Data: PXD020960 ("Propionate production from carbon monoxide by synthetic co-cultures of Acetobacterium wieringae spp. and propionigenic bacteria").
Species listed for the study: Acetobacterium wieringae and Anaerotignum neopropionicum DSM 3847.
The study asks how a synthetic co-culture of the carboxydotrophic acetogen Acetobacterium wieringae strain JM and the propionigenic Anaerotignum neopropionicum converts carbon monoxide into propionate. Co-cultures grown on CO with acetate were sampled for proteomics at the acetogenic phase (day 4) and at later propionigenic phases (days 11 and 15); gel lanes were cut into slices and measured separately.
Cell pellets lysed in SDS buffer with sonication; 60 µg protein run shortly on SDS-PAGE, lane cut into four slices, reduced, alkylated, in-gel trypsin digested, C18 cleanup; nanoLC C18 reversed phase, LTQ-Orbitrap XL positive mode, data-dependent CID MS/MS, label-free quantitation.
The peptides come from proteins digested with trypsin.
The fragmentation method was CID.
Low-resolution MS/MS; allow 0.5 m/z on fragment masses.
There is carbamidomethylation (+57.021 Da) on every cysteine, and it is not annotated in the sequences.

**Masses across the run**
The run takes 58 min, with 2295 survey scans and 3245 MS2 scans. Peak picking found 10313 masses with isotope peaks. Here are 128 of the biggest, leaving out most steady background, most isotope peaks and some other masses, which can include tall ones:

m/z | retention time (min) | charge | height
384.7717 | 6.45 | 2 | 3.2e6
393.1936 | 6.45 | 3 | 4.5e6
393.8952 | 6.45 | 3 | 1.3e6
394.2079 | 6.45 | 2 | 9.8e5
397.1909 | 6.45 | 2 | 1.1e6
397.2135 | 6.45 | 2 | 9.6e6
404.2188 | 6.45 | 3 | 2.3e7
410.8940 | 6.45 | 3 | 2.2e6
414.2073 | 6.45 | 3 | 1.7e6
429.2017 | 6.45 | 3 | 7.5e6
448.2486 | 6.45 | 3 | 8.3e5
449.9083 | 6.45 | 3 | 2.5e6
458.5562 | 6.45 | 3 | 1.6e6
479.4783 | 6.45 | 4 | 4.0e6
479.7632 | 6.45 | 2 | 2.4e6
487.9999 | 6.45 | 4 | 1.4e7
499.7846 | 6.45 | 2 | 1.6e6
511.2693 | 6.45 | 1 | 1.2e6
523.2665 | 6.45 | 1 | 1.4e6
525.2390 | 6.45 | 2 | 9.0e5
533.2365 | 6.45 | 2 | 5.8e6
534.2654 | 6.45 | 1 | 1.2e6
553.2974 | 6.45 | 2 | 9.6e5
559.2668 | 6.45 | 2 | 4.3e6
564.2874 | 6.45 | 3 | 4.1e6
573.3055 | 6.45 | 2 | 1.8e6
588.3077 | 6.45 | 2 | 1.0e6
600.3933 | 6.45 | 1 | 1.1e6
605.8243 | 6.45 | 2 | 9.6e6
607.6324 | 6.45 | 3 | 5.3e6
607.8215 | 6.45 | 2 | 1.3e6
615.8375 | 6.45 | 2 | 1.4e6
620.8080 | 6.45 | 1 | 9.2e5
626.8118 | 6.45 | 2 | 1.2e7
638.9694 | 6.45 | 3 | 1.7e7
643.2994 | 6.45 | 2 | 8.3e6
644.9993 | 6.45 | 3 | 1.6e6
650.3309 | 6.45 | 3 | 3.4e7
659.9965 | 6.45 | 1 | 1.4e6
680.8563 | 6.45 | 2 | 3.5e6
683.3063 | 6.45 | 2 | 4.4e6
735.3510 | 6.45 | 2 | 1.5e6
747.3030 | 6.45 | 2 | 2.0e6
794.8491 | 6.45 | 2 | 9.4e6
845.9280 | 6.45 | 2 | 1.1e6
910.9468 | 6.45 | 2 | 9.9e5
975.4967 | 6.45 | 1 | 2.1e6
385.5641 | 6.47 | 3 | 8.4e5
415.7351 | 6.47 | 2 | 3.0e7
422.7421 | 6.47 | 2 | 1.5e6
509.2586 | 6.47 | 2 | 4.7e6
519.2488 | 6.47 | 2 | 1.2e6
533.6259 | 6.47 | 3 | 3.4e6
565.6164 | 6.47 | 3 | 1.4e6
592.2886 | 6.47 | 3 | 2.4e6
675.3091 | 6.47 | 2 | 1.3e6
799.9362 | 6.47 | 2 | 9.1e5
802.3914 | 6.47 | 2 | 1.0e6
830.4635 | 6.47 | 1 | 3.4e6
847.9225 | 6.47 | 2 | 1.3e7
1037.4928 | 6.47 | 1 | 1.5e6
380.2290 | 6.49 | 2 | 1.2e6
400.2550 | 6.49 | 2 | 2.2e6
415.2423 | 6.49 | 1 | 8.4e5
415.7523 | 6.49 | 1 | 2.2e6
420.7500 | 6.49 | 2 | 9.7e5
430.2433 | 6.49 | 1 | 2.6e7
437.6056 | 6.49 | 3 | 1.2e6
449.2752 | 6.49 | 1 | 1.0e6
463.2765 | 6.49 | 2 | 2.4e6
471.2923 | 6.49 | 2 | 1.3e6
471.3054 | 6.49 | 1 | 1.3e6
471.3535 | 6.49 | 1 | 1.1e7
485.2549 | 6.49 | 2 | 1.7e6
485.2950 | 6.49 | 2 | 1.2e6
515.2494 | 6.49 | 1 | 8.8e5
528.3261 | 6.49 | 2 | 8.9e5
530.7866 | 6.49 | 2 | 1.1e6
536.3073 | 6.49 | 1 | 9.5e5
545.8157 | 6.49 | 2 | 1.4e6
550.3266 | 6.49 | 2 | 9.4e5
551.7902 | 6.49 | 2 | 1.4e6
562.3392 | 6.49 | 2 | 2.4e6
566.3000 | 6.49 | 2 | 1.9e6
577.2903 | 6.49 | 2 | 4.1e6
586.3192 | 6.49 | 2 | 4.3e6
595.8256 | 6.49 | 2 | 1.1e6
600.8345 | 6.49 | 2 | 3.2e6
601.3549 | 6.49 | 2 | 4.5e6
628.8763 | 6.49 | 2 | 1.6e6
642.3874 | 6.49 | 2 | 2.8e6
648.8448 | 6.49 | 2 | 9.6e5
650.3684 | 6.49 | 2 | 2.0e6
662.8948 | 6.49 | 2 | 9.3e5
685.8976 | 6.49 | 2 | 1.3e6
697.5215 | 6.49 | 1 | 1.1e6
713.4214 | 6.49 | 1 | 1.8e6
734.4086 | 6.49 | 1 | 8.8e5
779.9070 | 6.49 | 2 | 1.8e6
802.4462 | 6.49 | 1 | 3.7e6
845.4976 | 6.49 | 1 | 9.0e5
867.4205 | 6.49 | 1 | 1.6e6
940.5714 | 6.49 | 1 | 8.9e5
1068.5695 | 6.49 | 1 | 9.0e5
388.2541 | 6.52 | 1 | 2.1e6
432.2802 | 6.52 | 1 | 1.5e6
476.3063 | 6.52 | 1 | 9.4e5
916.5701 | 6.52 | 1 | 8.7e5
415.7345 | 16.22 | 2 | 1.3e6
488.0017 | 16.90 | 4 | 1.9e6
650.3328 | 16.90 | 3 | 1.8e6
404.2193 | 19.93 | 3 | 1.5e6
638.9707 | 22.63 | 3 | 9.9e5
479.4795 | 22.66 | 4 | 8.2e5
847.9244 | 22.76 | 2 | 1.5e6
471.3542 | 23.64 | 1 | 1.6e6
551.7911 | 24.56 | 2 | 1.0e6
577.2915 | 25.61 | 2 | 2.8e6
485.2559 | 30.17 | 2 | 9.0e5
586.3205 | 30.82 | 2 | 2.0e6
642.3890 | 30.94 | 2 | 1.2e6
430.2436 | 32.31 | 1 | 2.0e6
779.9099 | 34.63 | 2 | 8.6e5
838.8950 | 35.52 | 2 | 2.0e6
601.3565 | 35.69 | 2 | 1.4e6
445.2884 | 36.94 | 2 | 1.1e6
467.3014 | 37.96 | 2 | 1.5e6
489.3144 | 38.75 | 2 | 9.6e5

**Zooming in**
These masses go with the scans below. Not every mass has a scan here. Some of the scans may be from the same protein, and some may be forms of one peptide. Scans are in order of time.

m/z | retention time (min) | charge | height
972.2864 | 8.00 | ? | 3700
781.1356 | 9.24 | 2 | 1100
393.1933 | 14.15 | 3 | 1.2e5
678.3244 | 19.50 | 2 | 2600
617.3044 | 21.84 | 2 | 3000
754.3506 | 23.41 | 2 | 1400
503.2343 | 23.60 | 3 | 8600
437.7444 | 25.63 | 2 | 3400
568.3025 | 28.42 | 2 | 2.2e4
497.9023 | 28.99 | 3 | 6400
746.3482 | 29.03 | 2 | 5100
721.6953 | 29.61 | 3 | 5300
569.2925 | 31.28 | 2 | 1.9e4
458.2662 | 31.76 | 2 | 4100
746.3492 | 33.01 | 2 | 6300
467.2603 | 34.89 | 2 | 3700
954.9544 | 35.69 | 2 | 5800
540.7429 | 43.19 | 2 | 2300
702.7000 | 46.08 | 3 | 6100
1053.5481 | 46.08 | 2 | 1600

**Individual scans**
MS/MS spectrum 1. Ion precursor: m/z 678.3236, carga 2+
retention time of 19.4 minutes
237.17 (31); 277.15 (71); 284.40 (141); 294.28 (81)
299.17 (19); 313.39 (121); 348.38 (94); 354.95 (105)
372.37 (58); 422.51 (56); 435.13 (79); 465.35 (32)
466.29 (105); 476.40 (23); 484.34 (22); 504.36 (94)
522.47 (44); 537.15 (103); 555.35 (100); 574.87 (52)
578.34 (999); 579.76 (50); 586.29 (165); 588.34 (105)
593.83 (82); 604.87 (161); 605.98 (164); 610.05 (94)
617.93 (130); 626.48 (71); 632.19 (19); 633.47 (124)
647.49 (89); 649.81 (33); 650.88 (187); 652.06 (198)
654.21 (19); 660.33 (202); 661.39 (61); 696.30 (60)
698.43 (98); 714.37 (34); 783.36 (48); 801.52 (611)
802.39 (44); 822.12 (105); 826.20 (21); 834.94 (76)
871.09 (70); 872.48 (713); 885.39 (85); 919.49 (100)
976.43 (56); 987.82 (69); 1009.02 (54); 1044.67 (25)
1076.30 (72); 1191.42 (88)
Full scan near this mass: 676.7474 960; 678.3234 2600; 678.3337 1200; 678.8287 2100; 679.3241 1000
Ranking:
  EAPADAPAEIESR: 99%
Source protein: Small ribosomal subunit protein bS6 (rpsF, A0A136WI17, Anaerotignum neopropionicum)
Identified fragments:
- 504.36: y4
- 633.47: y5
- 801.52: y7
- 872.48: y8
- 578.34: y11^2
- 484.34: b5
- 555.35: b6
- 604.87: y12-H2O^2
- 466.29: b5-H2O
- 802.39: y7 iso1

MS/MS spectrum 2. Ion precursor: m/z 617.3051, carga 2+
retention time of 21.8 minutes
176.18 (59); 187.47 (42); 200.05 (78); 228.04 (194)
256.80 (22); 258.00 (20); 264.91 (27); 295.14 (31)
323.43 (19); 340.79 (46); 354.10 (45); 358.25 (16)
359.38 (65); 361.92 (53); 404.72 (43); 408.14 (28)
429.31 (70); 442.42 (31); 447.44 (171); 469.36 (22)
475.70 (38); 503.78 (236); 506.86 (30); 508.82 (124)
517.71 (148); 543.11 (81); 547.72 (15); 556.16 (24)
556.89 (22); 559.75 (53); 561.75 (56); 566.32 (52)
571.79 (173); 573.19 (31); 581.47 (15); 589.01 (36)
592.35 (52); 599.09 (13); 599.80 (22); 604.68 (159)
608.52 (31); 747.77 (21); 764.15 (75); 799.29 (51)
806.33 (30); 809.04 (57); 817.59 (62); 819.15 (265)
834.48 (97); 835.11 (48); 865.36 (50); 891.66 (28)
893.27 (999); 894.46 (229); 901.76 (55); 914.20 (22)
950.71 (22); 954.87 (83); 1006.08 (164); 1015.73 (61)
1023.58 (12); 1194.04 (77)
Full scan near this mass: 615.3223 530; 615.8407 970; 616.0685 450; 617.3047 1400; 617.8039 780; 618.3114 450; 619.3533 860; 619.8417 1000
Ranking:
  LNIPGM(+15.99)STCPK: 80%
Source protein: Large ribosomal subunit protein bL32 (rpmF, A0A5D0WVX2, Acetobacterium wieringae), if the peptide is right
Identified fragments:
- 592.35: y5
- 893.27: y8
- 447.44: y8^2
- 503.78: y9^2
- 228.04: b2
- 200.05: a2
- 894.46: y8 iso1

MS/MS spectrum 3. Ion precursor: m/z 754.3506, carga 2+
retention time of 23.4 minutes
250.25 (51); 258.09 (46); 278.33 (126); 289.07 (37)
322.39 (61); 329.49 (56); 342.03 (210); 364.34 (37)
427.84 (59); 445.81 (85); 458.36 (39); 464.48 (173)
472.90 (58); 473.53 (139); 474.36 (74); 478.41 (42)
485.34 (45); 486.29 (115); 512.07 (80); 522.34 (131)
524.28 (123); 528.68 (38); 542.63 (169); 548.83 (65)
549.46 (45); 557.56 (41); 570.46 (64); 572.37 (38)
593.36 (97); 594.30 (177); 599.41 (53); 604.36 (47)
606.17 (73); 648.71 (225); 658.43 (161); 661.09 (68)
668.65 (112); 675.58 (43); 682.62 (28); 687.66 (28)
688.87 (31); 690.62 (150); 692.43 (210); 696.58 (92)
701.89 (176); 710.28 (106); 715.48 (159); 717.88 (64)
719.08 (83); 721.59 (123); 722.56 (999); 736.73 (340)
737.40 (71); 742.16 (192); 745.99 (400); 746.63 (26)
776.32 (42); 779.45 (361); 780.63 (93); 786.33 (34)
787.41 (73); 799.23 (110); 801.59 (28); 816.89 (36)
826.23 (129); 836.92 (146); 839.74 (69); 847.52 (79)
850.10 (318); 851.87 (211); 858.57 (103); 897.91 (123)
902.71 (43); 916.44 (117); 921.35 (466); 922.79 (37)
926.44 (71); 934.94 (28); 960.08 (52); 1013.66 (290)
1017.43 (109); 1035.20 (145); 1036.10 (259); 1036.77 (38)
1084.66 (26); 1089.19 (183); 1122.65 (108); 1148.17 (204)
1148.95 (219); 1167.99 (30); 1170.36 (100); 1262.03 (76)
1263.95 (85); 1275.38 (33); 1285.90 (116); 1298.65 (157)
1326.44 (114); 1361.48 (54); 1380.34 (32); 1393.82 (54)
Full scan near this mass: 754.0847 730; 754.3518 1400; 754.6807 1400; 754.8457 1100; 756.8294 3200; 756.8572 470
Ranking:
  M(+15.99)PDLNAASVEAAM(+15.99)R: 99%
Source protein: Large ribosomal subunit protein uL11 (rplK, A0A1F2PEE3, Acetobacterium wieringae)
Identified fragments:
- 322.39: y2
- 464.48: y4
- 593.36: y5
- 692.43: y6
- 779.45: y7
- 850.10: y8
- 921.35: y9
- 473.53: b4
- 658.43: b6
- 342.03: b3-H2O
- 570.46: b5-NH3
- 780.63: y7 iso1

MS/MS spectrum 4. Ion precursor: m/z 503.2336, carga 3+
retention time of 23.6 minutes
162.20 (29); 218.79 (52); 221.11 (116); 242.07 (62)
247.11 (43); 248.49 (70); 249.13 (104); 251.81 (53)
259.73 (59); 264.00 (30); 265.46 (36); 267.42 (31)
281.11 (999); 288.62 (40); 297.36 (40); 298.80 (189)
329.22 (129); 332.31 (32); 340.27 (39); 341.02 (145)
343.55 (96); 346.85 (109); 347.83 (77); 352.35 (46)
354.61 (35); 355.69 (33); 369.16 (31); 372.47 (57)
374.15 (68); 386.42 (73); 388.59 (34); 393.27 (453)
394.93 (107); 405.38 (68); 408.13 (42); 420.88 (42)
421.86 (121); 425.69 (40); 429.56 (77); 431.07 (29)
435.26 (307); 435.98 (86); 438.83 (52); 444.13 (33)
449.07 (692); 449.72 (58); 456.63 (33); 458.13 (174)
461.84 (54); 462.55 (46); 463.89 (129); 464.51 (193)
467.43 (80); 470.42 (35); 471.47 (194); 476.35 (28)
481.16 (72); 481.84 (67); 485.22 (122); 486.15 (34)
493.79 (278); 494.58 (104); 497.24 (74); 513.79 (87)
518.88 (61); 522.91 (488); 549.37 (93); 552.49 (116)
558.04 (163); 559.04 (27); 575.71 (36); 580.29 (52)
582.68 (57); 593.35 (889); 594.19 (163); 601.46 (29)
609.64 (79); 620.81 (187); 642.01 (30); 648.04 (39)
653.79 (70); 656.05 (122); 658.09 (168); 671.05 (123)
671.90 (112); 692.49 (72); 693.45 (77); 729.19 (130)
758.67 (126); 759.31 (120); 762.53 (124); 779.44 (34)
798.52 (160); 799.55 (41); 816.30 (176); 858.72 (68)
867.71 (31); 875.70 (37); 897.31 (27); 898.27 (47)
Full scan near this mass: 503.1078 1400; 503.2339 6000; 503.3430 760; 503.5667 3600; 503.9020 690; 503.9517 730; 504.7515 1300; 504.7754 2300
The same neutral mass as scan 3, in a different charge state and at about the same time. Recurring here: scan 3's b6, y5 and y7.
Ranking:
  M(+15.99)PDLNAASVEAAM(+15.99)R: 90%
Source protein: Large ribosomal subunit protein uL11 (rplK, A0A1F2PEE3, Acetobacterium wieringae)
Identified fragments:
- 393.27: y3
- 593.35: y5
- 346.85: y6^2
- 779.44: y7
- 658.09: b6
- 729.19: b7
- 816.30: b8
- 458.13: b9^2
- 522.91: b10^2
- 449.07: b9-H2O^2
- 513.79: b10-H2O^2
- 549.37: b11-H2O^2
- 594.19: y5 iso1

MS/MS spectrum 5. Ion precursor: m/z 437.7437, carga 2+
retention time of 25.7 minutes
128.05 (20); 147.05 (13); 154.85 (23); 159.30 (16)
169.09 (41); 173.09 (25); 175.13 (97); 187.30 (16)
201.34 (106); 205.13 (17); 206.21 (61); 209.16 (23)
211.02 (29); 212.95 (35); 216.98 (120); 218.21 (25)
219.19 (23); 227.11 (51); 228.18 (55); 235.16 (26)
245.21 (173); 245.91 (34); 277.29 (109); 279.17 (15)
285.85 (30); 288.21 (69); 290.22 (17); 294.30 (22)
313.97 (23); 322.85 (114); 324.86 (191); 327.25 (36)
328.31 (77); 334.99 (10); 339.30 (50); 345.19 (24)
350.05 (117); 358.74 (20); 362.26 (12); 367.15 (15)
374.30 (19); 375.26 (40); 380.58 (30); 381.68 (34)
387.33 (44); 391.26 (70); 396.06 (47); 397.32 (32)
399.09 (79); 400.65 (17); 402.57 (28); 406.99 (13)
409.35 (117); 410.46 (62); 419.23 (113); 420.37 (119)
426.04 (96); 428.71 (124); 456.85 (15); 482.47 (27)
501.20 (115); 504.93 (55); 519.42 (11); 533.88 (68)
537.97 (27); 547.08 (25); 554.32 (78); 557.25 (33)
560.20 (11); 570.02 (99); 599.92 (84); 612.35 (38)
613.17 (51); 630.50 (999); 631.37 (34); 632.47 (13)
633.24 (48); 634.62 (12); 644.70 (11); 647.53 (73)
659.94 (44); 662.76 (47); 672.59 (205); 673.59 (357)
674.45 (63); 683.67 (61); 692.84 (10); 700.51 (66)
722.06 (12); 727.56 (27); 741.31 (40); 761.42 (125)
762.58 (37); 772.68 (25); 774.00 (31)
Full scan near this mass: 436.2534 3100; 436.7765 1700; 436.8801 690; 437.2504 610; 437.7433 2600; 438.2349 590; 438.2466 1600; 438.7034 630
Ranking:
  IMENVLR: 95%
Source protein: Small ribosomal subunit protein bS6 (rpsF, A0A136WI17, Anaerotignum neopropionicum)
Identified fragments:
- 175.13: y1
- 288.21: y2
- 387.33: y3
- 501.20: y4
- 630.50: y5
- 761.42: y6
- 245.21: b2
- 700.51: b6
- 612.35: y5-H2O
- 227.11: b2-H2O
- 216.98: a2
- 428.71: prec-H2O^2
- 631.37: y5 iso1
- 762.58: y6 iso1

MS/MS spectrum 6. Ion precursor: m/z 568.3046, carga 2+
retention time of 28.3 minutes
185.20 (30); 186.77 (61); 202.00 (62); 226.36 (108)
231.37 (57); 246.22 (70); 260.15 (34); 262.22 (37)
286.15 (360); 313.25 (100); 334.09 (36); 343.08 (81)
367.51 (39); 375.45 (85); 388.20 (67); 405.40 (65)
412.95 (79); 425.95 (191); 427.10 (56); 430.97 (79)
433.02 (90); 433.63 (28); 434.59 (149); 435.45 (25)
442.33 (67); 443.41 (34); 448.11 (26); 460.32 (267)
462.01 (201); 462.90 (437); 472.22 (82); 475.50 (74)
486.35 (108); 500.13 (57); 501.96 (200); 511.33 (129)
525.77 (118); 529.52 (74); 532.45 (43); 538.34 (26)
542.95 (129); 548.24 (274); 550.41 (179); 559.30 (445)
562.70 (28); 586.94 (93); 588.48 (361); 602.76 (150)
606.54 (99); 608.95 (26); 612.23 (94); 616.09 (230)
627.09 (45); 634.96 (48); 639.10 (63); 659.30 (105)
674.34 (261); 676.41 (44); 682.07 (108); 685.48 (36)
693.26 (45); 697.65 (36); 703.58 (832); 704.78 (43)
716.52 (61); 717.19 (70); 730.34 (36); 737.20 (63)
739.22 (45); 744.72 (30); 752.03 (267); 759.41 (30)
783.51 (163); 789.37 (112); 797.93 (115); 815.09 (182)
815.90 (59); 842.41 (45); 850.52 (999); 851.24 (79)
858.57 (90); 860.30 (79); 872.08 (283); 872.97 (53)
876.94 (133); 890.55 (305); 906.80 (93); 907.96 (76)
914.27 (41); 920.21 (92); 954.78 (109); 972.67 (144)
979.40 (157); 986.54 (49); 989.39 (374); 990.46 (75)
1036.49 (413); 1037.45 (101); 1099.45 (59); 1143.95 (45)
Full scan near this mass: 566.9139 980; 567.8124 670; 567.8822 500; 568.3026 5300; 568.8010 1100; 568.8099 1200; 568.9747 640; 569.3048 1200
Ranking:
  VGEFDQTLVK: 99%
Source protein: 3-isopropylmalate dehydratase small subunit (FXB42_10630, A0A5D0WKC2, Acetobacterium wieringae)
Identified fragments:
- 246.22: y2
- 460.32: y4
- 588.48: y5
- 703.58: y6
- 850.52: y7
- 425.95: y7^2
- 979.40: y8
- 1036.49: y9
- 286.15: b3
- 433.02: b4
- 548.24: b5
- 676.41: b6
- 890.55: b8
- 989.39: b9
- 442.33: y4-H2O
- 685.48: y6-H2O
- 659.30: b6-NH3
- 759.41: b7-H2O
- 559.30: prec-H2O^2
- 990.46: b9 iso1
- 1037.45: y9 iso1

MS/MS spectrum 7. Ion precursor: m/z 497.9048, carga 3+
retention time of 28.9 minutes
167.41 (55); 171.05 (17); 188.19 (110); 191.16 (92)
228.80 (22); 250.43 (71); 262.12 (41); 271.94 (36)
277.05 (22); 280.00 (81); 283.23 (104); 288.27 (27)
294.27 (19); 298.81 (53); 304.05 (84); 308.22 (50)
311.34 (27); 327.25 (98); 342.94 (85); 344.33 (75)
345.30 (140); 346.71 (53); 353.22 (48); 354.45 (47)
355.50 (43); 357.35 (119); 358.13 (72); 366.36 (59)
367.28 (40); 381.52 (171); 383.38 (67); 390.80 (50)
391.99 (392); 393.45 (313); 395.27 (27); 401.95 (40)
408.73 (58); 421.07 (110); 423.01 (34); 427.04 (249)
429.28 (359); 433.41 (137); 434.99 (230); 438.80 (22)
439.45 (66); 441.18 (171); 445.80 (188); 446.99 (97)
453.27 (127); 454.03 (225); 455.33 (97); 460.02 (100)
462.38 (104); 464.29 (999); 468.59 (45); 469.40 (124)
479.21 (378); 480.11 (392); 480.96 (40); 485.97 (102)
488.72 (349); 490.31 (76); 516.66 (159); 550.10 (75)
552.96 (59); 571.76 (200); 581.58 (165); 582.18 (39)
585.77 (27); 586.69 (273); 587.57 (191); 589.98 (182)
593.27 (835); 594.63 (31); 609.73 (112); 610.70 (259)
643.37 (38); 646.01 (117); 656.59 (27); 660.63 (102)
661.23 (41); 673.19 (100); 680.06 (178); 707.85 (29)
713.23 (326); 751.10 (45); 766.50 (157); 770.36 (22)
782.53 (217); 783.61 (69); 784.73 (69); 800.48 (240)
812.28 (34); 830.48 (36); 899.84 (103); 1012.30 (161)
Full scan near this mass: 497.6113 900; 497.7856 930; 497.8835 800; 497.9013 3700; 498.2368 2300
Compared with scan 4, the neutral mass is about 15.99 Da lighter. Recurring here: that scan's y3 and y5. Moved by the same mass: scan 4's b7 to 713.23, b8 to 800.48.
Ranking:
  MPDLNAASVEAAM(+15.99)R: 95%
Source protein: Large ribosomal subunit protein uL11 (rplK, A0A1F2PEE3, Acetobacterium wieringae)
Identified fragments:
- 393.45: y3
- 464.29: y4
- 593.27: y5
- 344.33: b3
- 713.23: b7
- 357.35: b7^2
- 800.48: b8
- 391.99: b8-H2O^2
- 429.28: a4

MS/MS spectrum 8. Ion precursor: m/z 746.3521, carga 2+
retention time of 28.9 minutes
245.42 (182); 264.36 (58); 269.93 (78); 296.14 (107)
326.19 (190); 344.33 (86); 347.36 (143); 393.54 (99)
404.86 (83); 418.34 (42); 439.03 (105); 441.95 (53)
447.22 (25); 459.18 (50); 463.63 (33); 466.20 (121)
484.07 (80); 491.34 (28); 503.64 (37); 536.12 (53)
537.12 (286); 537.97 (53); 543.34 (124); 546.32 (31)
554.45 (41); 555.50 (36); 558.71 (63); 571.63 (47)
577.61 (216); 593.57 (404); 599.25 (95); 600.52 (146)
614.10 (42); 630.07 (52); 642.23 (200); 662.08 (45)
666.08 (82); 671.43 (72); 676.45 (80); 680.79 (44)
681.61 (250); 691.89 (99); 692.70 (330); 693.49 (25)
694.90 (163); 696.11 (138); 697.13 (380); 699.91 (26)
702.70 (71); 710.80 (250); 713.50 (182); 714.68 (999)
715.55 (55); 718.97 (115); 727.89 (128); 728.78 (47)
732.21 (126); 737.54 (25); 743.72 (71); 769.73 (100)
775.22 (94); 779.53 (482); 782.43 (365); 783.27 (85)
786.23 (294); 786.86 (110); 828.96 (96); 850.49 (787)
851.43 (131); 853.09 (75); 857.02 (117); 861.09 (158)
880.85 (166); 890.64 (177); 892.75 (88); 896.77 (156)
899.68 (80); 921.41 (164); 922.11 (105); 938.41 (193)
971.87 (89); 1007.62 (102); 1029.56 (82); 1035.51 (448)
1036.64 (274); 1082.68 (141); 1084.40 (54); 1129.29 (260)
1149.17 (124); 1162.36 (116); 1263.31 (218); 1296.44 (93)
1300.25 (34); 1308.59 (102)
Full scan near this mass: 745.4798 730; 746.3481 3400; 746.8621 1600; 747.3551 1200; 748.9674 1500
The same neutral mass as scan 7, at another charge and at about the same time. The peaks in common include that scan's b3, b7 and y5.
Ranking:
  MPDLNAASVEAAM(+15.99)R: 99%
Source protein: Large ribosomal subunit protein uL11 (rplK, A0A1F2PEE3, Acetobacterium wieringae)
Identified fragments:
- 593.57: y5
- 692.70: y6
- 779.53: y7
- 850.49: y8
- 921.41: y9
- 1035.51: y10
- 344.33: b3
- 642.23: b6
- 713.50: b7
- 899.68: b9
- 447.22: y4-NH3
- 326.19: b3-H2O
- 554.45: b5-NH3
- 782.43: b8-H2O
- 543.34: a5
- 737.54: prec-H2O^2
- 783.27: b8-H2O iso1
- 851.43: y8 iso1
- 1036.64: y10 iso1

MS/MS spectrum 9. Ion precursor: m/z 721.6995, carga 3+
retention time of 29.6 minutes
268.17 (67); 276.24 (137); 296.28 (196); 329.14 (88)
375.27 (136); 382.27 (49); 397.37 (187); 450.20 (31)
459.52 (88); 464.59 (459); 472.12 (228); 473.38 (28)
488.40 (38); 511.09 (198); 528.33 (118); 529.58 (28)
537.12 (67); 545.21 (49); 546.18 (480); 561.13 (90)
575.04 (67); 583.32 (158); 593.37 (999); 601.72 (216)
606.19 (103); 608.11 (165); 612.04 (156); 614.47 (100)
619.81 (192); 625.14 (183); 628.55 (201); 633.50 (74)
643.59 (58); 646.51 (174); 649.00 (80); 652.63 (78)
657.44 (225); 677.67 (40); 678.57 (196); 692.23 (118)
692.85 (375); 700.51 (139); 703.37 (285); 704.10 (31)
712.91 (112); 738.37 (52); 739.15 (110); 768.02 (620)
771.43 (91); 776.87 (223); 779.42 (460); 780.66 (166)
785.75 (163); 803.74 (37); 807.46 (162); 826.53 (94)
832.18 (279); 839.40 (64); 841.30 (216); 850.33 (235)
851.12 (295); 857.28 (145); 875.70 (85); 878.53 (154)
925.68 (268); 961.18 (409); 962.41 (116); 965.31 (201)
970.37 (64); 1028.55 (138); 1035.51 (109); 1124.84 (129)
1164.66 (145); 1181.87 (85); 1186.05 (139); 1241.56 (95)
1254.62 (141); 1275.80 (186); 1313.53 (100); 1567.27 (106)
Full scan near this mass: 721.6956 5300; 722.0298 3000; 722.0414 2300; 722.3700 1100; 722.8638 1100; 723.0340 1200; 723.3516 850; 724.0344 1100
Compared with scan 3, the neutral mass is about 655.39 Da heavier. The peaks in common include that scan's y4, y5, y6, y7 and y8.
Ranking:
  EIATLKM(+15.99)PDLNAASVEAAM(+15.99)R: 99%
Source protein: Large ribosomal subunit protein uL11 (rplK, A0A1F2PEE3, Acetobacterium wieringae)
Identified fragments:
- 464.59: y4
- 593.37: y5
- 692.23: y6
- 779.42: y7
- 850.33: y8
- 1035.51: y10
- 575.04: y11^2
- 546.18: y15^3
- 925.68: y17^2
- 961.18: y18^2
- 528.33: b5
- 803.74: b7
- 657.44: b12^2
- 692.85: b13^2
- 375.27: y3-H2O
- 296.28: b3-H2O

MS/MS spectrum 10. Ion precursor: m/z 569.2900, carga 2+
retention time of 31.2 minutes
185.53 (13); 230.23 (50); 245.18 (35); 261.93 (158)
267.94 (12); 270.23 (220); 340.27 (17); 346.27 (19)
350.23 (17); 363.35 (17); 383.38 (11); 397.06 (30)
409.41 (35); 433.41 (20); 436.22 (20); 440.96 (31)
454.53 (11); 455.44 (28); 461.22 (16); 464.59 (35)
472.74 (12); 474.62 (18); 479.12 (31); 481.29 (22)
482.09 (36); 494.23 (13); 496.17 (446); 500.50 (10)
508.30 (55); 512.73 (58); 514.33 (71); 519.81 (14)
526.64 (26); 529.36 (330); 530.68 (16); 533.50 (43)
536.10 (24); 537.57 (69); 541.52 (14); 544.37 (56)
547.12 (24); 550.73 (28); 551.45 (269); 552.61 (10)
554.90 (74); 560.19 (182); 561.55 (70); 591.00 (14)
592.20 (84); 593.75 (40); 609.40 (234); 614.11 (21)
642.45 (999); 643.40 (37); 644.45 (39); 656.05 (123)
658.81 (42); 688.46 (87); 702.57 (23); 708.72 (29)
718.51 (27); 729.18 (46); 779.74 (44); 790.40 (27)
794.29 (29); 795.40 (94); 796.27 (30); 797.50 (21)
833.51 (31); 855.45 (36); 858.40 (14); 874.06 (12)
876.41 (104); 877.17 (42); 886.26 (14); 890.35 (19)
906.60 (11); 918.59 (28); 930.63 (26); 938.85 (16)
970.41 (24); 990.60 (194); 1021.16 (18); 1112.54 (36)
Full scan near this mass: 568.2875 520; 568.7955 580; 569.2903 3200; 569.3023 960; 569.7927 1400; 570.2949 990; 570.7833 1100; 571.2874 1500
Ranking:
  KDVSVISFNE: 90%
Source protein: Large ribosomal subunit protein bL32 (rpmF, A0A5D0WVX2, Acetobacterium wieringae)
Identified fragments:
- 261.93: y2
- 496.17: y4
- 609.40: y5
- 795.40: y7
- 529.36: b5
- 642.45: b6
- 876.41: b8
- 990.60: b9
- 245.18: y2-NH3
- 479.12: y4-NH3
- 592.20: y5-NH3
- 560.19: prec-H2O^2
- 643.40: b6 iso1
- 796.27: y7 iso1

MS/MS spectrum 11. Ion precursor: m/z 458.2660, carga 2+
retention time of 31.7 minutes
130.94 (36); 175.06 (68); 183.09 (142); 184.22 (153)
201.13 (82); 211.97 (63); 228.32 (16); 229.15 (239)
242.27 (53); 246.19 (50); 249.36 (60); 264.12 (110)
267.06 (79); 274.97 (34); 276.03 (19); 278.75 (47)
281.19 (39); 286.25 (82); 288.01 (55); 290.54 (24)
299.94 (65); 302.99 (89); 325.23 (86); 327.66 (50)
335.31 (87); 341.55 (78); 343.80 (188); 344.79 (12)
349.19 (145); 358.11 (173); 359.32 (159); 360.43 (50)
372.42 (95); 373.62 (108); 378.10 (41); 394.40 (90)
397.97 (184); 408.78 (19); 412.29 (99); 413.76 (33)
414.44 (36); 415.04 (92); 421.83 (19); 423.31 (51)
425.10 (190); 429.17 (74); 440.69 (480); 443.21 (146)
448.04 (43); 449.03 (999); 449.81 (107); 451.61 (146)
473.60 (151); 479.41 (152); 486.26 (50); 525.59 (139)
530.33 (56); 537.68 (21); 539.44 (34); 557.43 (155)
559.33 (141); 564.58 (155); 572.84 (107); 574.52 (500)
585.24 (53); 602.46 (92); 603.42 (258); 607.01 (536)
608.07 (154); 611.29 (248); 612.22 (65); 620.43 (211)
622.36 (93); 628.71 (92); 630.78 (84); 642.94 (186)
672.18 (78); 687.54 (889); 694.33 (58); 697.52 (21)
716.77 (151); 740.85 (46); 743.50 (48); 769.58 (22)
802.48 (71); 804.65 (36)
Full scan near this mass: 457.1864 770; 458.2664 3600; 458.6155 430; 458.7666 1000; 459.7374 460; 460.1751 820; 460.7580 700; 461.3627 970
Ranking:
  LDITNALR: 90%
  ISIDQALR: 5%
Different peptides fit this precursor.
Source protein: S-adenosylmethionine decarboxylase proenzyme (speD, A0A136WF81, Anaerotignum neopropionicum)
Identified fragments (first sequence):
- 574.52: y5
- 687.54: y6
- 802.48: y7
- 229.15: b2
- 443.21: b4
- 557.43: b5
- 539.44: b5-H2O
- 201.13: a2
- 449.03: prec-H2O^2

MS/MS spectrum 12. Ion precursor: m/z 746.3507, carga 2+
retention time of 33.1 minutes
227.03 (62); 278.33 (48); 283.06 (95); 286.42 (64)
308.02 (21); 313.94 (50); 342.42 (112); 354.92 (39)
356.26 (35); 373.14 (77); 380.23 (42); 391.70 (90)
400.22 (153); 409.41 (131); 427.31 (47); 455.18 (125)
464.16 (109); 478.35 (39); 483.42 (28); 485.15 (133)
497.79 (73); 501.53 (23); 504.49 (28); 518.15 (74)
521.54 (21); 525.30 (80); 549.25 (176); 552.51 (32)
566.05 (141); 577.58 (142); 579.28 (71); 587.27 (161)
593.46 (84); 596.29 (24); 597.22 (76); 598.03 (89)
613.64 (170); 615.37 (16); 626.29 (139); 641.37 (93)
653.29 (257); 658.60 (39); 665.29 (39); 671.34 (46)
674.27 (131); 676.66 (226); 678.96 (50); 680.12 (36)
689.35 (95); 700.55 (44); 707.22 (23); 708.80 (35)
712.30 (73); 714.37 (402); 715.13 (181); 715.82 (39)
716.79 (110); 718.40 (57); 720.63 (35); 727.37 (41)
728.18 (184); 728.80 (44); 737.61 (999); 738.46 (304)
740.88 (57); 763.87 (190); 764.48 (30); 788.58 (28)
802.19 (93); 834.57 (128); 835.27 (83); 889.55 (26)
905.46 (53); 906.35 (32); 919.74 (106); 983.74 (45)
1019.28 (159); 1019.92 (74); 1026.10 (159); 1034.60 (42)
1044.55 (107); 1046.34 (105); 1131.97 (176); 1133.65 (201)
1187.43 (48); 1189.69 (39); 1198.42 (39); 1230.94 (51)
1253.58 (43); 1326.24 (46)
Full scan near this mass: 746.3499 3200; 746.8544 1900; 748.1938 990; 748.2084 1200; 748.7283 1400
Relative to scan 3, the neutral mass is about 16.00 Da lighter. Moved by the same mass: that scan's y5 to 577.58, y6 to 676.66, y8 to 834.57.
Ranking:
  M(+15.99)PDLNAASVEAAMR: 99%
Source protein: Large ribosomal subunit protein uL11 (rplK, A0A1F2PEE3, Acetobacterium wieringae)
Identified fragments:
- 577.58: y5
- 676.66: y6
- 834.57: y8
- 587.27: b5
- 1044.55: b10
- 342.42: b3-H2O
- 641.37: b6-NH3
- 788.58: a8
- 737.61: prec-H2O^2

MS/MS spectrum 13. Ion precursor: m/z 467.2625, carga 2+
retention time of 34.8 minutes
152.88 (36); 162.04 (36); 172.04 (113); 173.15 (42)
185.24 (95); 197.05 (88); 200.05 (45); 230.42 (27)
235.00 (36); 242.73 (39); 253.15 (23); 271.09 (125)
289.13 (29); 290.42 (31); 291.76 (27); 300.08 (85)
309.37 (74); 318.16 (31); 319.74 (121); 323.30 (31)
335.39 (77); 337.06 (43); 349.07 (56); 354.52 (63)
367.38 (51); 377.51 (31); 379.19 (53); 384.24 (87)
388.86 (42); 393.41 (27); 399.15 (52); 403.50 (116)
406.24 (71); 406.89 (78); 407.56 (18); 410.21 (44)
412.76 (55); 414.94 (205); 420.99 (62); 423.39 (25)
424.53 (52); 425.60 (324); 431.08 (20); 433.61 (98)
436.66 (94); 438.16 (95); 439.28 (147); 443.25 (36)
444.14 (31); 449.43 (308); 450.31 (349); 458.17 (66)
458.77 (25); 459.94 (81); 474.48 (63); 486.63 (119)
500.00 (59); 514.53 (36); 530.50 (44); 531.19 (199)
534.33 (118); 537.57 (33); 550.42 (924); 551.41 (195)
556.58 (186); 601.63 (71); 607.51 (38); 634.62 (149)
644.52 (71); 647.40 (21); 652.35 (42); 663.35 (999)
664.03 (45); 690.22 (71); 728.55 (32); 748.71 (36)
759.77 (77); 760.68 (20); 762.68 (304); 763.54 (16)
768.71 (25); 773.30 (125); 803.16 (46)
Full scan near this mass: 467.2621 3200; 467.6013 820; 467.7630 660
Ranking:
  GNVLFLDR: 99%
Source protein: 3-isopropylmalate dehydratase small subunit (FXB42_10630, A0A5D0WKC2, Acetobacterium wieringae)
Identified fragments:
- 550.42: y4
- 663.35: y5
- 762.68: y6
- 172.04: b2
- 271.09: b3
- 384.24: b4
- 531.19: b5
- 253.15: b3-H2O
- 551.41: y4 iso1
- 763.54: y6 iso1

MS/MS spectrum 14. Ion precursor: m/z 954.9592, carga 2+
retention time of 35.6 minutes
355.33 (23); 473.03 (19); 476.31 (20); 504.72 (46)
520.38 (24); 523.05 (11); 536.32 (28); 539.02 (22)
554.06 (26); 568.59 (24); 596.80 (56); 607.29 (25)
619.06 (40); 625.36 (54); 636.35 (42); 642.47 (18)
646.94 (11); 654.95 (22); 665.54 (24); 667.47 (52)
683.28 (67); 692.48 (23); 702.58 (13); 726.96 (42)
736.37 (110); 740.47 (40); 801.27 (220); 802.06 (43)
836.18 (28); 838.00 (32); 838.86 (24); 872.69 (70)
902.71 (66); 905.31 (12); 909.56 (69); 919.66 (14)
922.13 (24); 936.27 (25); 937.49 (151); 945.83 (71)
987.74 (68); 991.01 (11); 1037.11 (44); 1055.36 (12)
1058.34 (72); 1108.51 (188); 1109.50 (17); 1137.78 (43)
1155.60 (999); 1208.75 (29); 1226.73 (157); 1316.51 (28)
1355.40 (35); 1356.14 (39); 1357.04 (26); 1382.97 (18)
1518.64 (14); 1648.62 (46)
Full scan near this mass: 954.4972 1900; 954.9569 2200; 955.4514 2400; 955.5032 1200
Relative to scan 1, the neutral mass is about 553.27 Da heavier. The peaks in common include that scan's y7 and y8. Moved by the same mass: that scan's b6 to 1108.51 (b11 here).
Ranking:
  SFTAFEAPADAPAEIESR: 99%
Source protein: Small ribosomal subunit protein bS6 (rpsF, A0A136WI17, Anaerotignum neopropionicum)
Identified fragments:
- 801.27: y7
- 872.69: y8
- 1155.60: y11
- 1226.73: y12
- 838.00: y16^2
- 683.28: b6
- 1108.51: b11
- 1518.64: b15
- 1208.75: y12-H2O
- 536.32: b5-H2O
- 736.37: b7-H2O
- 1109.50: b11 iso1

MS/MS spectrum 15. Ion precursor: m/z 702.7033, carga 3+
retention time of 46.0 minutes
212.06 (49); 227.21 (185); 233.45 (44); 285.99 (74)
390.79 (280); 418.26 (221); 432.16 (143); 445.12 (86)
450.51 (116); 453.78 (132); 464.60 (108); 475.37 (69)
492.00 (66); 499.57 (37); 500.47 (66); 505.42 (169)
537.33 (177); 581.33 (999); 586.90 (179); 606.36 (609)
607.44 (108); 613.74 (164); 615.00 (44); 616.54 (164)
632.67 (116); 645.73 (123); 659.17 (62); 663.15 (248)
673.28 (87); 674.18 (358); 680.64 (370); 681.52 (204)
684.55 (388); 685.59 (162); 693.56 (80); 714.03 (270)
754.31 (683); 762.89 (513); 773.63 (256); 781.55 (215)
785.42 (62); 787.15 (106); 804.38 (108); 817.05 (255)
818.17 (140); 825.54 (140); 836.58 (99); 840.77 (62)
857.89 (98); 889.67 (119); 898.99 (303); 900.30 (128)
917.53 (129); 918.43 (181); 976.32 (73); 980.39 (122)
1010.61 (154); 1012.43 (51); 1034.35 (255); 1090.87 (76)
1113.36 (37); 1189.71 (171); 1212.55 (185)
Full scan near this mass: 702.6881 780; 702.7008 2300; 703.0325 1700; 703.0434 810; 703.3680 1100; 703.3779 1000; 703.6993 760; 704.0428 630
Ranking:
  TANEAGM(+15.99)IIPVVITVYQDR: 90%
Source protein: Large ribosomal subunit protein uL11 (rplK, A0A1F2PEE3, Acetobacterium wieringae)
Identified fragments:
- 418.26: y3
- 581.33: y4
- 680.64: y5
- 781.55: y6
- 1189.71: y10
- 804.38: b8
- 917.53: b9
- 1212.55: b12
- 714.03: b14^2
- 673.28: b7-H2O
- 450.51: b9-H2O^2
- 754.31: b15-H2O^2
- 681.52: y5 iso1

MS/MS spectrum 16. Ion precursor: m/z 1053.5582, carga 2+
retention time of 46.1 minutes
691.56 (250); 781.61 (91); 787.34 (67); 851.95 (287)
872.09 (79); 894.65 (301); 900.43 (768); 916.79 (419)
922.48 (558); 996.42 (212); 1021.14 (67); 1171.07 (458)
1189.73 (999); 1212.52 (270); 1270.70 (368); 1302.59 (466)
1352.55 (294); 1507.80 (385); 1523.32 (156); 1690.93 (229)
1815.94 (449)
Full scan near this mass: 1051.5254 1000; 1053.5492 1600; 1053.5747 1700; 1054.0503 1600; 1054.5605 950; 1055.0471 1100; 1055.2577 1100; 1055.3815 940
Same neutral mass as scan 15, at another charge and at about the same time. Shared peaks include that scan's b12, y6 and y10.
Ranking:
  TANEAGM(+15.99)IIPVVITVYQDR: 90%
Source protein: Large ribosomal subunit protein uL11 (rplK, A0A1F2PEE3, Acetobacterium wieringae)
Identified fragments:
- 781.61: y6
- 894.65: y7
- 1189.73: y10
- 1302.59: y11
- 1690.93: y15
- 691.56: b7
- 1212.52: b12
- 787.34: b8-NH3
- 900.43: b9-NH3
- 996.42: b10-H2O
- 1507.80: b15-H2O

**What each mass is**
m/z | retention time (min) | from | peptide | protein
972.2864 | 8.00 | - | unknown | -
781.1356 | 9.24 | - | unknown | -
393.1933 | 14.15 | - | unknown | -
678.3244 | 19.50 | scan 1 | EAPADAPAEIESR | rpsF
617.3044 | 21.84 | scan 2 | LNIPGM(+15.99)STCPK (uncertain) | rpmF, if the peptide is right
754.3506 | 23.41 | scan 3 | M(+15.99)PDLNAASVEAAM(+15.99)R | rplK
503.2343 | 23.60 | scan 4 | M(+15.99)PDLNAASVEAAM(+15.99)R | rplK
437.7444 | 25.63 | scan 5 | IMENVLR | rpsF
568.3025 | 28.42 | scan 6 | VGEFDQTLVK | 3-isopropylmalate dehydratase small subunit (A0A5D0WKC2)
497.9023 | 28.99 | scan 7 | MPDLNAASVEAAM(+15.99)R | rplK
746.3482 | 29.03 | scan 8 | MPDLNAASVEAAM(+15.99)R | rplK
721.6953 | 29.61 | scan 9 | EIATLKM(+15.99)PDLNAASVEAAM(+15.99)R | rplK
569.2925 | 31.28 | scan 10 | KDVSVISFNE | rpmF
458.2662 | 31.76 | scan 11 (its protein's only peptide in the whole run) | LDITNALR | speD (rests on one peptide)
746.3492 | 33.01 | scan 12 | M(+15.99)PDLNAASVEAAMR | rplK
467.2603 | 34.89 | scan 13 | GNVLFLDR | 3-isopropylmalate dehydratase small subunit (A0A5D0WKC2)
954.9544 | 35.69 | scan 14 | SFTAFEAPADAPAEIESR | rpsF
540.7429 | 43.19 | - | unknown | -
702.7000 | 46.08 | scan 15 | TANEAGM(+15.99)IIPVVITVYQDR | rplK
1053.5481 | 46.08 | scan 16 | TANEAGM(+15.99)IIPVVITVYQDR | rplK

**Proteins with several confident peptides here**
- Scans 1, 5 and 14: 3 peptides of Small ribosomal subunit protein bS6 (rpsF, A0A136WI17, Anaerotignum neopropionicum). These scans cover residues 61-78 and 81-87 of its 95 residues.
- Scans 3, 4, 7, 8, 9, 12, 15 and 16: 3 peptides of Large ribosomal subunit protein uL11 (rplK, A0A1F2PEE3, Acetobacterium wieringae). These scans cover residues 46-64 and 107-126 of its 141 residues.
- Scans 6 and 13: 2 peptides of 3-isopropylmalate dehydratase small subunit (FXB42_10630, A0A5D0WKC2, Acetobacterium wieringae). These scans cover residues 6-13 and 152-161 of its 173 residues.